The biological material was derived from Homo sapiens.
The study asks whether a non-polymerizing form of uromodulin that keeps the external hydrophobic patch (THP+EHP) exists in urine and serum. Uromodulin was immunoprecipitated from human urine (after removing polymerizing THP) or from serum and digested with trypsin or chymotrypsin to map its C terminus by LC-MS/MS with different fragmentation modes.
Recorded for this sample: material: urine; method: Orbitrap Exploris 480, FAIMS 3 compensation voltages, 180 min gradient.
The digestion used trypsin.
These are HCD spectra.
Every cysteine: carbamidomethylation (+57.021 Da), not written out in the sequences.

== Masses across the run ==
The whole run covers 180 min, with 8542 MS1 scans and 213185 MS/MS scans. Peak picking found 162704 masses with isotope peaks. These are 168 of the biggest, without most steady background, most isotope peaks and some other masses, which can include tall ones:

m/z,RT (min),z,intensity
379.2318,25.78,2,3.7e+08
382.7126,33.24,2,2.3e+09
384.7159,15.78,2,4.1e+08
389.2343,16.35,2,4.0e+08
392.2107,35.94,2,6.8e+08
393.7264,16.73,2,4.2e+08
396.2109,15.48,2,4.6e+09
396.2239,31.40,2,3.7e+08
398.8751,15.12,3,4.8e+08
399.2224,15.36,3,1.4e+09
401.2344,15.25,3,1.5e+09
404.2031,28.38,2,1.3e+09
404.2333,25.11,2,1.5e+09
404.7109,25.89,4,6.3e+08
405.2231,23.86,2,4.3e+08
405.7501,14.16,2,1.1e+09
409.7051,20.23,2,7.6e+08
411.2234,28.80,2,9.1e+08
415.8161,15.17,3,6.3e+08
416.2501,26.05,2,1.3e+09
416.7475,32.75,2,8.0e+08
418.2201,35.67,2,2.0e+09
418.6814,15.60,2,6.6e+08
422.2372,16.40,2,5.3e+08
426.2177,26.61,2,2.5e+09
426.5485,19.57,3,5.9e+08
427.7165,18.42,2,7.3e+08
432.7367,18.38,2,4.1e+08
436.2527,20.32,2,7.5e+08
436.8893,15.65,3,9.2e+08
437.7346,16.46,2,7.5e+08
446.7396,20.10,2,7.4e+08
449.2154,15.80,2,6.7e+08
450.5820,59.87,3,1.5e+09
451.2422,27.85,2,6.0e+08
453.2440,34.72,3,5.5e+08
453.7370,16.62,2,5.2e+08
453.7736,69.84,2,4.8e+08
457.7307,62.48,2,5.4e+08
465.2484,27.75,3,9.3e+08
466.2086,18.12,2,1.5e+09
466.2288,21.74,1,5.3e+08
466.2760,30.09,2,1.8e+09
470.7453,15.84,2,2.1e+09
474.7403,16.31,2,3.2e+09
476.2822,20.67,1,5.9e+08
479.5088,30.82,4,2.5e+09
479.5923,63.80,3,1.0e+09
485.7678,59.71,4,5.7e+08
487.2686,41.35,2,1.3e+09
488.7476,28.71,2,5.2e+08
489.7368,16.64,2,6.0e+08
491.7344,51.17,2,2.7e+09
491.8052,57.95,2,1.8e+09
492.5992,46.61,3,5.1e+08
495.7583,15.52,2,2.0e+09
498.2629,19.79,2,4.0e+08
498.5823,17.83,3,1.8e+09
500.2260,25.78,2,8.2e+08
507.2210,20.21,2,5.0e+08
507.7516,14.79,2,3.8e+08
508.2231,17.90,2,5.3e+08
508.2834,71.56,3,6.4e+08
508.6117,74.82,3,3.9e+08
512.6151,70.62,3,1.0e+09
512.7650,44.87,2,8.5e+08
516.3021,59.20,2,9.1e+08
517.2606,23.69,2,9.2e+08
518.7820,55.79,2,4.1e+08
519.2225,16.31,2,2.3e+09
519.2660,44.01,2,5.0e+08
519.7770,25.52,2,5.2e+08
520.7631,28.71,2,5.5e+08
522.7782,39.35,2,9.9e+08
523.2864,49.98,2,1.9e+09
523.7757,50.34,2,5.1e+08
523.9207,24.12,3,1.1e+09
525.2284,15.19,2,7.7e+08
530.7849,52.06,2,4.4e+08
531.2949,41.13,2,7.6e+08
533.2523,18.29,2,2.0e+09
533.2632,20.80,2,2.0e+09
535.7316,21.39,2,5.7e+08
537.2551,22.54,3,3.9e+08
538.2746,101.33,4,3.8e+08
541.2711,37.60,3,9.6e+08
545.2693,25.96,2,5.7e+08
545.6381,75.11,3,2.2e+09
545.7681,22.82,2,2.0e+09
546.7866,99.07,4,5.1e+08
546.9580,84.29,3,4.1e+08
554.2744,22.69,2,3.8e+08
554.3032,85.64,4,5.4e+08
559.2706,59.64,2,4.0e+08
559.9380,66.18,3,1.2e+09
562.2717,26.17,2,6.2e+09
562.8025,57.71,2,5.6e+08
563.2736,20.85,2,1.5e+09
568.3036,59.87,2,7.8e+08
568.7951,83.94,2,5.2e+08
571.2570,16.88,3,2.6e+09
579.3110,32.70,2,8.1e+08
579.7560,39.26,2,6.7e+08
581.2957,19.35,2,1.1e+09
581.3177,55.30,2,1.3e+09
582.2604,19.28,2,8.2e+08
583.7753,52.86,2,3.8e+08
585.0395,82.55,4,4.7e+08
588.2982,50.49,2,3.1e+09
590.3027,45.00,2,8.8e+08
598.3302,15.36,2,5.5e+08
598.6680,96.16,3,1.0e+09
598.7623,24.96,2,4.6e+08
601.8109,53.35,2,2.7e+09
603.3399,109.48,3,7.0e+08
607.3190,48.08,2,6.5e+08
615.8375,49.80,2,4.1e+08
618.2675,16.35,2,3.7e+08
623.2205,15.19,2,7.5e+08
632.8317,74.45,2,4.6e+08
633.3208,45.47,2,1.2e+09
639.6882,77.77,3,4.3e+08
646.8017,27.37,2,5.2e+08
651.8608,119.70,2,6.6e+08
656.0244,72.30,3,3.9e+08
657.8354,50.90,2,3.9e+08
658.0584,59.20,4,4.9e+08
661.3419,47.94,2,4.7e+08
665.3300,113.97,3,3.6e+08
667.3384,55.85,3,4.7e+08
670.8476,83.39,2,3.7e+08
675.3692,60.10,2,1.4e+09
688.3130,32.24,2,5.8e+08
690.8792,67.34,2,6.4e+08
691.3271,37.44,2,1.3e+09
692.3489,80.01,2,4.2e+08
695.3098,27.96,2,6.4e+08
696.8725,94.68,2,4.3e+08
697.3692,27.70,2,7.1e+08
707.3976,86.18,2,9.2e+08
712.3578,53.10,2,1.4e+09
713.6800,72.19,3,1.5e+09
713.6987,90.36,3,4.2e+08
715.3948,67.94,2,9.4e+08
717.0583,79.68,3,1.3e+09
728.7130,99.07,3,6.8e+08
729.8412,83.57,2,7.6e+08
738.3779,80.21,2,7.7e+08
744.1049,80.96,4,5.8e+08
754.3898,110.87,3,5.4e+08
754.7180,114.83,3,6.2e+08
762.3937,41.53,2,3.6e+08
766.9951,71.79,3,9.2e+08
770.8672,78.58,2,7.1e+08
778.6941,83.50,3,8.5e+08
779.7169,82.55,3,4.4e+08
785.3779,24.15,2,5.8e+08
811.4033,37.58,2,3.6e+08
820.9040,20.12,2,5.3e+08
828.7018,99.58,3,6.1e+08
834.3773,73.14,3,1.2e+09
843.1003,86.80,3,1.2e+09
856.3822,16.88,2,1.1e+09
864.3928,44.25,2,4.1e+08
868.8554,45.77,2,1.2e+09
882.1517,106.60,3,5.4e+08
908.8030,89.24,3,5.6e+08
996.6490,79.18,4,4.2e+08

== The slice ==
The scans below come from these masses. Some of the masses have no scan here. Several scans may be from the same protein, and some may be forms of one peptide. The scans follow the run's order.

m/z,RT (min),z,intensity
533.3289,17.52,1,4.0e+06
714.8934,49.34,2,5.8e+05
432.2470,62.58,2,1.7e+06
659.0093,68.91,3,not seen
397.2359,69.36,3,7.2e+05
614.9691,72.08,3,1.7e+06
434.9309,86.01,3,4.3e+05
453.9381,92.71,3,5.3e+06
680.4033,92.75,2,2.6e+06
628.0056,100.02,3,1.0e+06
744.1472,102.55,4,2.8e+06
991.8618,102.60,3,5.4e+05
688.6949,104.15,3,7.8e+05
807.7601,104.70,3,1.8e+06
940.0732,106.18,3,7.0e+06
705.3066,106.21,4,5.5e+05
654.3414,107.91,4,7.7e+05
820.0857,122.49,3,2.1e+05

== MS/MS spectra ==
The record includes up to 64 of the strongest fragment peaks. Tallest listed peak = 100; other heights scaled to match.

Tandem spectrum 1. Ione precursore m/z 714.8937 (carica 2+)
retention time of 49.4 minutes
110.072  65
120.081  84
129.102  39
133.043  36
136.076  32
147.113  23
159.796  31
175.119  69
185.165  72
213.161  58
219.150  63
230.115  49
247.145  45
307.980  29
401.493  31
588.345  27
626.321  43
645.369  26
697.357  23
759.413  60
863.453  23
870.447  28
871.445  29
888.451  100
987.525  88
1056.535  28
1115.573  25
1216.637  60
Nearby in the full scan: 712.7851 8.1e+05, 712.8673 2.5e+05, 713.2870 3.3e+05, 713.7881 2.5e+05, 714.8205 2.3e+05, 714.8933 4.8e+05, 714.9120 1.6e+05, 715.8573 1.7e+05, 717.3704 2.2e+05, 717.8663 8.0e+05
What each peak is: 175.119 is y1, 588.345 is y6, 645.369 is y7, 759.413 is y8, 888.451 is y9, 987.525 is y10, 1115.573 is y11, 1216.637 is y12, 213.161 is b2, 870.447 is y9-H2O, 185.165 is a2, 230.115 is TQ internal, 871.445 is y9-H2O isotope
Sequence: LVTQVENGGVLGSR
Assignment confidence: secure, 99%
From: Pyruvate kinase PKLR (PKLR, P30613)

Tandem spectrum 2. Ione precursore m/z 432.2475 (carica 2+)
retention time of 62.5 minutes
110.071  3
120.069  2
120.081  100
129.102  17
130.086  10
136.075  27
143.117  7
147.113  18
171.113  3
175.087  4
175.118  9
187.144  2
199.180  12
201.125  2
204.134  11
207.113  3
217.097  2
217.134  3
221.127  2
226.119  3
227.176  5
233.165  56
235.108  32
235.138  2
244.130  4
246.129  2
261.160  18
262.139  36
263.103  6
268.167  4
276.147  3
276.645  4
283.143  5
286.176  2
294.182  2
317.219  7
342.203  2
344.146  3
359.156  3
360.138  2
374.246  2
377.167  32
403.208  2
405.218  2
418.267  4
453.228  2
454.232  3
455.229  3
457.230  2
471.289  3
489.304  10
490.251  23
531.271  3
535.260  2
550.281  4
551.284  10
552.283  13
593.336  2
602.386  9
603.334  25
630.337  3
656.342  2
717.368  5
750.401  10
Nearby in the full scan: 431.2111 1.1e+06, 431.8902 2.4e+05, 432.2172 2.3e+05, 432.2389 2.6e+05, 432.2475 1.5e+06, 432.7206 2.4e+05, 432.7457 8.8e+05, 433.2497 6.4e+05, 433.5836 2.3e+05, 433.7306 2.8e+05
What each peak is: 147.113 is y1, 262.139 is y2, 377.167 is y3, 490.251 is y4, 603.334 is y5, 750.401 is y6, 261.160 is b2, 374.246 is b3, 129.102 is y1-H2O, 130.086 is y1-NH3, 244.130 is y2-H2O, 359.156 is y3-H2O, 360.138 is y3-NH3, 233.165 is a2, 199.180 is II-CO internal, 227.176 is II internal, 342.203 is IID internal, 344.146 is IDD internal, 457.230 is IIDD internal, 120.081 is Imm-F
Sequence: LFIIDDK
Assignment confidence: secure, 99%
From: Peroxiredoxin-1 (PRDX1, Q06830) (or a close relative)

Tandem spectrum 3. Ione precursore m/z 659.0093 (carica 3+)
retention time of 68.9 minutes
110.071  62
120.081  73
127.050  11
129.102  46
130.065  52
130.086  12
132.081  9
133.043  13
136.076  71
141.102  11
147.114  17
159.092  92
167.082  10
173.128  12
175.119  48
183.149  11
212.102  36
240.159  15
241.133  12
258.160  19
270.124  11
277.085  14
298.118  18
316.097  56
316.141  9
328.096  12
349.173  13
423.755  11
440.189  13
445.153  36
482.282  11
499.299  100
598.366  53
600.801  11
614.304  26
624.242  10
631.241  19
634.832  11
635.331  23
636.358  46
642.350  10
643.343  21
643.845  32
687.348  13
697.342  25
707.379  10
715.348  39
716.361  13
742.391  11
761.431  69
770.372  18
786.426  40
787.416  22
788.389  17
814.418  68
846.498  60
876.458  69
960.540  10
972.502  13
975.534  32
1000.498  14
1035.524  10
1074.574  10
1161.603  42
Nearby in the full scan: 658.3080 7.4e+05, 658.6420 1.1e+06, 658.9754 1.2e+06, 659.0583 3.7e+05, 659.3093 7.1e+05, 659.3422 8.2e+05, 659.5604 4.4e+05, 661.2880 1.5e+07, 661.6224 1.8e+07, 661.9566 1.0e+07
What each peak is: 175.119 is y1, 598.366 is y5, 761.431 is y6, 876.458 is y7, 975.534 is y8, 1161.603 is y9, 258.160 is b2, 614.304 is b6, 715.348 is b7, 814.418 is b8, 1000.498 is b9, 241.133 is b2-NH3, 697.342 is b7-H2O, 349.173 is b7-H2O++, 786.426 is a8, 972.502 is a9, 136.076 is Imm-Y, 159.092 is Imm-W
Sequence: TRGNANTVWVDYPNIVR
Assignment confidence: secure, 99%
From: Pyruvate kinase PKLR (PKLR, P30613)

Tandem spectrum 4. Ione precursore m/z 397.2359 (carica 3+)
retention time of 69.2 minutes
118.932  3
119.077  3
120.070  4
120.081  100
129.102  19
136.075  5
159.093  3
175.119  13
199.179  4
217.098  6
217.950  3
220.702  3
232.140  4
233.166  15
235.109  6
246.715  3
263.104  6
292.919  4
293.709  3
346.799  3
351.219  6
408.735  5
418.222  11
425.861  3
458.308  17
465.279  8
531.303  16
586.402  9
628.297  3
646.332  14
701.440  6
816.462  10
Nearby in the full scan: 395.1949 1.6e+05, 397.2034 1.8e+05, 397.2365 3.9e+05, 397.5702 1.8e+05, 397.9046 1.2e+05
What each peak is: 175.119 is y1, 458.308 is y4, 586.402 is y5, 293.709 is y5++, 701.440 is y6, 351.219 is y6++, 816.462 is y7, 408.735 is y7++, 465.279 is y8++, 233.166 is a2, 120.081 is Imm-F
Sequence: FIIDDKGILR
Assignment confidence: secure, 99%
From: Peroxiredoxin-1 (PRDX1, Q06830) (or a close relative)

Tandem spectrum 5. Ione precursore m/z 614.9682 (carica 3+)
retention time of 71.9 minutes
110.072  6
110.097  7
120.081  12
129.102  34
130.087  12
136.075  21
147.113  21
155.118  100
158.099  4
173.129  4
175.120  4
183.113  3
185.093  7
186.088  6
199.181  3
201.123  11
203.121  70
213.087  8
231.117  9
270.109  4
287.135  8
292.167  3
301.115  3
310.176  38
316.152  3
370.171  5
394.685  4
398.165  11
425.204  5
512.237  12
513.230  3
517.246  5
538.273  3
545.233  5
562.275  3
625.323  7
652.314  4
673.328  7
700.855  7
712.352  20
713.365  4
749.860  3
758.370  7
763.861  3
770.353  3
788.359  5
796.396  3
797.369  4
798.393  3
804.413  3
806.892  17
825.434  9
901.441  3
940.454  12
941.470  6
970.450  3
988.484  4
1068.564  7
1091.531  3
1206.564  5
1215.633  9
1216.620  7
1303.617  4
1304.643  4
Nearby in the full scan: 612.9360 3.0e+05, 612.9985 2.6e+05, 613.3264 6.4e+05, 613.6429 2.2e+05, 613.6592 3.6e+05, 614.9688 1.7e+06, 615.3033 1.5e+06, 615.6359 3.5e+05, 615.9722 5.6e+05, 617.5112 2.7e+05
What each peak is: 147.113 is y1, 310.176 is y2, 425.204 is y3, 512.237 is y4, 625.323 is y5, 712.352 is y6, 825.434 is y7, 940.454 is y8, 1068.564 is y9, 1215.633 is y10, 700.855 is y12++, 758.370 is y13++, 806.892 is y14++, 231.117 is b2, 129.102 is y1-H2O, 130.087 is y1-NH3, 292.167 is y2-H2O, 749.860 is y13-NH3++, 798.393 is y14-NH3++, 203.121 is a2, 173.129 is IS-CO internal, 183.113 is IS-H2O internal, 185.093 is PD-CO internal, 186.088 is GQ internal, 201.123 is IS internal, 213.087 is PD internal, 270.109 is PDG internal, 301.115 is DGQ internal, 316.152 is DIS internal, 398.165 is PDGQ internal, 545.233 is PDGQF internal, 673.328 is PDGQFK internal, 120.081 is Imm-F, 136.075 is Imm-Y
Sequence: VMPDGQFKDISLSDYK
Assignment confidence: secure, 99%
From: Peroxiredoxin-1 (PRDX1, Q06830)

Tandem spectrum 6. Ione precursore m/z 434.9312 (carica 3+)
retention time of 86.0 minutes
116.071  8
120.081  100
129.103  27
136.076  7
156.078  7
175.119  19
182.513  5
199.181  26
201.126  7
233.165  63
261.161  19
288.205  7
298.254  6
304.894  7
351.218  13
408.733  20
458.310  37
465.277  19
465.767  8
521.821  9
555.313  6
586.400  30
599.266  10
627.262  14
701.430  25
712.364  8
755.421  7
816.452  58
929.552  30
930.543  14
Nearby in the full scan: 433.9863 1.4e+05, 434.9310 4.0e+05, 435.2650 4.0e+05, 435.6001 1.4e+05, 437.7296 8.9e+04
Relative to scan 4, this peptide measures about 113.09 Da heavier. The peaks in common include that scan's y1, y4, y5, y6, y6++, y7, y7++ and y8++.
What each peak is: 175.119 is y1, 288.205 is y2, 458.310 is y4, 586.400 is y5, 701.430 is y6, 351.218 is y6++, 816.452 is y7, 408.733 is y7++, 929.552 is y8, 465.277 is y8++, 521.821 is y9++, 261.161 is b2, 233.165 is a2, 120.081 is Imm-F
Sequence: LFIIDDKGILR
Assignment confidence: secure, 99%
From: Peroxiredoxin-1 (PRDX1, Q06830) (or a close relative)

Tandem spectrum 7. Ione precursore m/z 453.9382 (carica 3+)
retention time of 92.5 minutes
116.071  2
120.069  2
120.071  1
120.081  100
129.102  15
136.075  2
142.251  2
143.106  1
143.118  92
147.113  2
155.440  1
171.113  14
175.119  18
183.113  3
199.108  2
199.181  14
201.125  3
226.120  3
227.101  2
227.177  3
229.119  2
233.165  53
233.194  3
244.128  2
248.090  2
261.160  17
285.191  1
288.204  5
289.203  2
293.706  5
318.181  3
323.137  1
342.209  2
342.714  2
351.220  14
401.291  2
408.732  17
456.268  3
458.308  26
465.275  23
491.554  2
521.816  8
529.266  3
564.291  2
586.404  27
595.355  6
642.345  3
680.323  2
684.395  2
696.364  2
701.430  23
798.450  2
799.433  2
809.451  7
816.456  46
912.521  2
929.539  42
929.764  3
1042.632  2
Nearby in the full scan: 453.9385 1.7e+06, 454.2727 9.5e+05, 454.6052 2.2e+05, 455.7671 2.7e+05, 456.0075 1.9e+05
Against scan 6, the neutral mass is about 57.02 Da heavier. Recurring here: that scan's y5, y6, y6++, y7, y7++, y8, y8++ and y9++. Shifted by that mass: that scan's b2 to 318.181 (b3 here).
What each peak is: 175.119 is y1, 288.204 is y2, 401.291 is y3, 458.308 is y4, 586.404 is y5, 293.706 is y5++, 701.430 is y6, 351.220 is y6++, 816.456 is y7, 408.732 is y7++, 929.539 is y8, 465.275 is y8++, 1042.632 is y9, 521.816 is y9++, 595.355 is y10++, 171.113 is b2, 318.181 is b3, 285.191 is y5-NH3++, 342.209 is y6-H2O++, 798.450 is y7-H2O, 799.433 is y7-NH3, 912.521 is y8-NH3, 456.268 is y8-H2O++, 143.118 is a2, 199.181 is II-CO internal, 201.125 is ID-CO internal, 227.177 is II internal, 229.119 is ID internal, 233.165 is LF-CO internal, 244.128 is DK internal, 261.160 is LF internal, 120.081 is Imm-F
Sequence: GLFIIDDKGILR
Assignment confidence: secure, 99%
From: Peroxiredoxin-1 (PRDX1, Q06830) (or a close relative)

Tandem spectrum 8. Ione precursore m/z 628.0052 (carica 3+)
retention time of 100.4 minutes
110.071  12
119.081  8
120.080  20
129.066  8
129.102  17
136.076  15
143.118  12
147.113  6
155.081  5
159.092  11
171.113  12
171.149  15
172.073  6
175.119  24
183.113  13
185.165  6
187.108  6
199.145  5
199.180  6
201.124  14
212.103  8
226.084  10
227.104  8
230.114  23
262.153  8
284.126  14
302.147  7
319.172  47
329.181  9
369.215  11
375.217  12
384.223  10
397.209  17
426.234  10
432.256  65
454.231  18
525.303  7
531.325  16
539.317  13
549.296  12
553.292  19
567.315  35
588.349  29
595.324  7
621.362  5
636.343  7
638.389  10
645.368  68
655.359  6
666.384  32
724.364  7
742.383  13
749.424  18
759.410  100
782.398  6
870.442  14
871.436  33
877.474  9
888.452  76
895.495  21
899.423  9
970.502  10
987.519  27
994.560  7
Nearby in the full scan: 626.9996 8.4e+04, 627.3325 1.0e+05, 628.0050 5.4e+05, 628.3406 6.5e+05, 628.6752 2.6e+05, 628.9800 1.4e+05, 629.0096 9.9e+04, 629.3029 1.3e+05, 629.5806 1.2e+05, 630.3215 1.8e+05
Against scan 1, this peptide measures about 453.22 Da heavier. Shared peaks include scan 1's y1, y6, y7, y8, y9 and y10. Moved by the same mass: scan 1's b2 to 666.384 (b7 here).
What each peak is: 175.119 is y1, 262.153 is y2, 319.172 is y3, 432.256 is y4, 531.325 is y5, 588.349 is y6, 645.368 is y7, 759.410 is y8, 888.452 is y9, 987.519 is y10, 171.113 is b2, 397.209 is b4, 454.231 is b5, 567.315 is b6, 666.384 is b7, 895.495 is b9, 994.560 is b10, 302.147 is y3-NH3, 742.383 is y8-NH3, 870.442 is y9-H2O, 871.436 is y9-NH3, 970.502 is y10-NH3, 749.424 is b8-H2O, 877.474 is b9-H2O, 143.118 is a2, 369.215 is a4, 426.234 is a5, 539.317 is a6, 638.389 is a7, 155.081 is GP internal, 172.073 is NG internal, 183.113 is VT-H2O internal, 201.124 is VT internal, 212.103 is TQ-H2O internal, 227.104 is PE internal, 230.114 is TQ internal, 284.126 is GPE internal, 329.181 is VTQ internal
Sequence: IGPEGLVTQVENGGVLGSR
Assignment confidence: secure, 99%
From: Pyruvate kinase PKLR (PKLR, P30613)

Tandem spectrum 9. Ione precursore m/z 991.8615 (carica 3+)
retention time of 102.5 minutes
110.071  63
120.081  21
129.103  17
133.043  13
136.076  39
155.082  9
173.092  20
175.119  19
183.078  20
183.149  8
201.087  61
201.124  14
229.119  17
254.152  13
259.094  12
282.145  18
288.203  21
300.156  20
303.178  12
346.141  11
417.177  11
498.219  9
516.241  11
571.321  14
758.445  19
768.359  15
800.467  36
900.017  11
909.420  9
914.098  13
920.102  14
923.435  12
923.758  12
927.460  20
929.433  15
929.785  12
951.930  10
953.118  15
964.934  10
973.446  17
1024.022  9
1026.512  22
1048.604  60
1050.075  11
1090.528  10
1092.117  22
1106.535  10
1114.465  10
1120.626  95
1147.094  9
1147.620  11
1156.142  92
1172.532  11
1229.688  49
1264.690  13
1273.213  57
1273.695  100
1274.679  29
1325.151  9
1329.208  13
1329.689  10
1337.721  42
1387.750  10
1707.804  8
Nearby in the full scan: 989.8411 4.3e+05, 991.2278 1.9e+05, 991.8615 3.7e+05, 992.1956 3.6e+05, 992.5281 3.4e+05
What each peak is: 175.119 is y1, 288.203 is y2, 571.321 is y5, 800.467 is y7, 900.017 is y16++, 1048.604 is y19++, 1092.117 is y20++, 1120.626 is y21++, 1156.142 is y22++, 1229.688 is y23++, 1273.213 is y24++, 1337.721 is y25++, 201.087 is b2, 300.156 is b3, 1147.620 is y22-NH3++, 1264.690 is y24-NH3++, 1329.208 is y25-NH3++, 183.078 is b2-H2O, 282.145 is b3-H2O, 498.219 is b5-H2O, 173.092 is a2, 155.082 is GP internal, 201.124 is LS internal, 229.119 is VE internal, 120.081 is Imm-F, 136.076 is Imm-Y
Sequence: EAVESFAGSPLSYRPVAIALDTKGPEIR
Assignment confidence: probable, 90%
From: Pyruvate kinase PKLR (PKLR, P30613)

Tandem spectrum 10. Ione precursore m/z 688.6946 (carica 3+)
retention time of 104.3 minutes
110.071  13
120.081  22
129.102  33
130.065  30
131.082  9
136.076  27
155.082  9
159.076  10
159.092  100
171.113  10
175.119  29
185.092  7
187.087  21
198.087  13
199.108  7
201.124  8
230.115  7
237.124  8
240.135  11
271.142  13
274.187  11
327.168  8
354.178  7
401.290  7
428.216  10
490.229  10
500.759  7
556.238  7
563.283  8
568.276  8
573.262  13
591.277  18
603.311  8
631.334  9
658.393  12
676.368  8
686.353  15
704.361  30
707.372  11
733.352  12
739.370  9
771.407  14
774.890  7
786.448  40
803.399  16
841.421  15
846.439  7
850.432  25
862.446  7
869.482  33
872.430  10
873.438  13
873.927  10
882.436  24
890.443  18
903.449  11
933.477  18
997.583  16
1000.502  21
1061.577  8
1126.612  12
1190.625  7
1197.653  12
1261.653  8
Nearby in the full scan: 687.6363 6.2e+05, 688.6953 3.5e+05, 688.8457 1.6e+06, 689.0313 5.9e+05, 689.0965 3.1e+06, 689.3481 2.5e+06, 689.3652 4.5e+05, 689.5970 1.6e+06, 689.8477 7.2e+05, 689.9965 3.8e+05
What each peak is: 175.119 is y1, 274.187 is y2, 733.352 is y6, 846.439 is y7, 903.449 is y8, 1000.502 is y9, 500.759 is y9++, 271.142 is b3, 933.477 is b10-H2O, 129.102 is a2
Sequence: GVNLPGAQVDLPGLSEQDVR
Assignment confidence: probable, 90%
From: Pyruvate kinase PKLR (PKLR, P30613)

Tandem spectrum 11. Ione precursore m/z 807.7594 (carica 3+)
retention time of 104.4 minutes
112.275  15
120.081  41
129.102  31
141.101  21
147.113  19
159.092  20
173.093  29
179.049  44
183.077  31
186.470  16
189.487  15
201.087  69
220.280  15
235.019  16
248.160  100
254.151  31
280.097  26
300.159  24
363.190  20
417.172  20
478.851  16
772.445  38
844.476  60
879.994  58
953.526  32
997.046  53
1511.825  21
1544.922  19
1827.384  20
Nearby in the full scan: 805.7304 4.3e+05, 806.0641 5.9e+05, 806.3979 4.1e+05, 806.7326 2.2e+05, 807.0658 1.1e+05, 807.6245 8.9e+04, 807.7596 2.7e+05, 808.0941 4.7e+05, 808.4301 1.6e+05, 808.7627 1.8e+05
Relative to scan 9, the neutral mass is about 552.31 Da lighter. Shared peaks include that scan's b2 and b3. Moved by the same mass, divided by the ion's charge: scan 9's y7 to 248.160 (y2 here), y19++ to 772.445 (y14++ here), y21++ to 844.476 (y16++ here), y22++ to 879.994 (y17++ here), y23++ to 953.526 (y18++ here).
What each peak is: 147.113 is y1, 248.160 is y2, 363.190 is y3, 772.445 is y14++, 844.476 is y16++, 879.994 is y17++, 953.526 is y18++, 997.046 is y19++, 201.087 is b2, 300.159 is b3, 129.102 is y1-H2O, 183.077 is b2-H2O, 173.093 is a2, 120.081 is Imm-F
Sequence: EAVESFAGSPLSYRPVAIALDTK
Assignment confidence: probable, 90%
From: Pyruvate kinase PKLR (PKLR, P30613)

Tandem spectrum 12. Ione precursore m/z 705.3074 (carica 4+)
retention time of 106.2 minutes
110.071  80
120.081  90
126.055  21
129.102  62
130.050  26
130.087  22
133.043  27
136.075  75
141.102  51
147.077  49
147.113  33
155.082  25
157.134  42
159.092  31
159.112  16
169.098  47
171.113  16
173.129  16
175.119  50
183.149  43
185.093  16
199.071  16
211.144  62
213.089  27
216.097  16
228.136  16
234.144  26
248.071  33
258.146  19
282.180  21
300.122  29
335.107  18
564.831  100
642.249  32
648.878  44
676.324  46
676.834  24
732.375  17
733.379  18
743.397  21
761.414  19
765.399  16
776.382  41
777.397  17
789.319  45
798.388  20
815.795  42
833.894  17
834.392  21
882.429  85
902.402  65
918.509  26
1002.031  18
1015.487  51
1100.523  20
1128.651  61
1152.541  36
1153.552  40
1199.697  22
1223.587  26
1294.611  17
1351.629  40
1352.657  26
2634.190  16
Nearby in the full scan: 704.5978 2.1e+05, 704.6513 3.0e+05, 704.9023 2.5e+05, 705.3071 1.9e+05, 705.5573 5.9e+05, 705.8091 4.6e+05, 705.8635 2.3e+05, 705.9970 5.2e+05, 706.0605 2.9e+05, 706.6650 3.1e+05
What each peak is: 175.119 is y1, 642.249 is y4, 789.319 is y5, 902.402 is y6, 1015.487 is y7, 1152.541 is y8, 1223.587 is y9, 1294.611 is y10, 1351.629 is y11, 676.324 is y11++, 776.382 is y13++, 833.894 is y14++, 882.429 is y15++, 248.071 is b2, 335.107 is b3, 258.146 is SIG internal, 300.122 is PDS internal, 110.071 is Imm-H, 120.081 is Imm-F, 133.043 is Imm-C(cam), 834.392 is y14++ isotope, 1153.552 is y8 isotope
Sequence: SCSSSCVATDPDSIGAAHLIFCCFR
Assignment confidence: secure, 99%
From: Secreted Ly-6/uPAR-related protein 1 (SLURP1, P55000)

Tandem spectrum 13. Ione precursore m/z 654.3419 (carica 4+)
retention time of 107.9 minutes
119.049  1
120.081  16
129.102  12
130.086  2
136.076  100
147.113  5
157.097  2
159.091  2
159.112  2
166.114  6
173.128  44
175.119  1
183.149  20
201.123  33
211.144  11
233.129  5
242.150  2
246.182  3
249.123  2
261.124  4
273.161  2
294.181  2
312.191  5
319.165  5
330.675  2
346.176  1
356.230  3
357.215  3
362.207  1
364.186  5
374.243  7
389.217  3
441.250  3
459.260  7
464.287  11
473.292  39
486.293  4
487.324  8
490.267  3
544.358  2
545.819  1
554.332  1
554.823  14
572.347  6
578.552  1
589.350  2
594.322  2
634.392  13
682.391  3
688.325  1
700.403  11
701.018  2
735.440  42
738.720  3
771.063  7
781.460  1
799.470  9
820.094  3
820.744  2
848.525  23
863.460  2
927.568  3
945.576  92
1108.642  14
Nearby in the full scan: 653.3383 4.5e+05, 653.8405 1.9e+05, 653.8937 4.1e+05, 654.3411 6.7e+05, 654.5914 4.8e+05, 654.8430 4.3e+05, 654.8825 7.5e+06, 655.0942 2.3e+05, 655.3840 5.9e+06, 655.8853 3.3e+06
What each peak is: 175.119 is y1, 166.114 is y2++, 273.161 is y4++, 330.675 is y5++, 701.018 is y17+++, 738.720 is y18+++, 771.063 is y19+++, 578.552 is y19++++, 820.094 is y20+++, 157.097 is b2, 129.102 is a2, 120.081 is Imm-F, 136.076 is Imm-Y, 159.091 is Imm-W
Sequence: GVFPLLYREPPEAIWADDVDRR
Assignment confidence: probable, 90%
From: Pyruvate kinase PKLR (PKLR, P30613)
Looks chimeric with: SLYPLTFIQVK, charge 2, m/z 654.88; its peaks: 147.113 is y1, 201.123 is b2, 246.182 is y2, 364.186 is b3, 374.243 is y3, 487.324 is y4, 634.392 is y5, 735.440 is y6, 848.525 is y7, 945.576 is y8, 1108.642 is y9

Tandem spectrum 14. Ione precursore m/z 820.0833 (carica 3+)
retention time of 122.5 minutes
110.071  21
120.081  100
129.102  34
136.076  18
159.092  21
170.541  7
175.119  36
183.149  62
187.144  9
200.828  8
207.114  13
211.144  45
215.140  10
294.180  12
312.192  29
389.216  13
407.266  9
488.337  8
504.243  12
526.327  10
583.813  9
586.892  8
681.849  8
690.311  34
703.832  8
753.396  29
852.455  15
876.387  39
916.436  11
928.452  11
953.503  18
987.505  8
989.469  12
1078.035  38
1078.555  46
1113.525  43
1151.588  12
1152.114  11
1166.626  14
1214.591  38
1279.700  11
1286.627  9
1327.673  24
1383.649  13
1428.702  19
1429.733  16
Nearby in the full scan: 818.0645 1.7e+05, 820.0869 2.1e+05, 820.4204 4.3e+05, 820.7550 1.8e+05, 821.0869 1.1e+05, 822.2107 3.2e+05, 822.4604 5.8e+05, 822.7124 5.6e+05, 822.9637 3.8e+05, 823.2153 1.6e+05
What each peak is: 175.119 is y1, 389.216 is y3, 504.243 is y4, 690.311 is y6, 876.387 is y7, 989.469 is y8, 1383.649 is y12, 916.436 is y15++, 1078.035 is y18++, 1151.588 is y19++, 129.102 is a2, 183.149 is PL-CO internal, 211.144 is PL internal, 120.081 is Imm-F, 136.076 is Imm-Y, 159.092 is Imm-W
Sequence: GVFPLLYREPPEAIWADDVDR
Assignment confidence: secure, 99%
From: Pyruvate kinase PKLR (PKLR, P30613)

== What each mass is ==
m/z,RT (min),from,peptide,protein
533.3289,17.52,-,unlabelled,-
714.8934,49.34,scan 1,LVTQVENGGVLGSR,PKLR
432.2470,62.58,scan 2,LFIIDDK,PRDX1 (or a close relative)
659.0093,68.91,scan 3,TRGNANTVWVDYPNIVR,PKLR
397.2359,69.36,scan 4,FIIDDKGILR,PRDX1 (or a close relative)
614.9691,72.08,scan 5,VMPDGQFKDISLSDYK,PRDX1
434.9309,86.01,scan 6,LFIIDDKGILR,PRDX1 (or a close relative)
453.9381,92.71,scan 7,GLFIIDDKGILR,PRDX1 (or a close relative)
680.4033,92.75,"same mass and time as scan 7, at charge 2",GLFIIDDKGILR,PRDX1 (or a close relative)
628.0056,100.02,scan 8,IGPEGLVTQVENGGVLGSR,PKLR
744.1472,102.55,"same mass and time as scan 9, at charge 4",EAVESFAGSPLSYRPVAIALDTKGPEIR,PKLR
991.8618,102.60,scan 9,EAVESFAGSPLSYRPVAIALDTKGPEIR,PKLR
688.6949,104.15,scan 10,GVNLPGAQVDLPGLSEQDVR,PKLR
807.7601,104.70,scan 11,EAVESFAGSPLSYRPVAIALDTK,PKLR
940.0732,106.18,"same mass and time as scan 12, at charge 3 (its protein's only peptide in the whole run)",SCSSSCVATDPDSIGAAHLIFCCFR,SLURP1 (rests on one peptide)
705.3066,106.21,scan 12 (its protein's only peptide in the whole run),SCSSSCVATDPDSIGAAHLIFCCFR,SLURP1 (rests on one peptide)
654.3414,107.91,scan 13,GVFPLLYREPPEAIWADDVDRR,PKLR
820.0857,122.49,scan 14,GVFPLLYREPPEAIWADDVDR,PKLR

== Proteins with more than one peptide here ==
- Scans 1, 3, 8, 9, 10, 11, 13 and 14: 8 peptides of Pyruvate kinase PKLR (PKLR, P30613). These scans cover residues 136-163, 193-209, 231-249, 251-270 and 511-532 of its 574 residues.
- Scans 2, 4, 5, 6 and 7: 5 peptides of Peroxiredoxin-1 (PRDX1, Q06830). These scans cover residues 20-35 and 129-140 of its 199 residues. 4 of the peptides could also come from a close relative.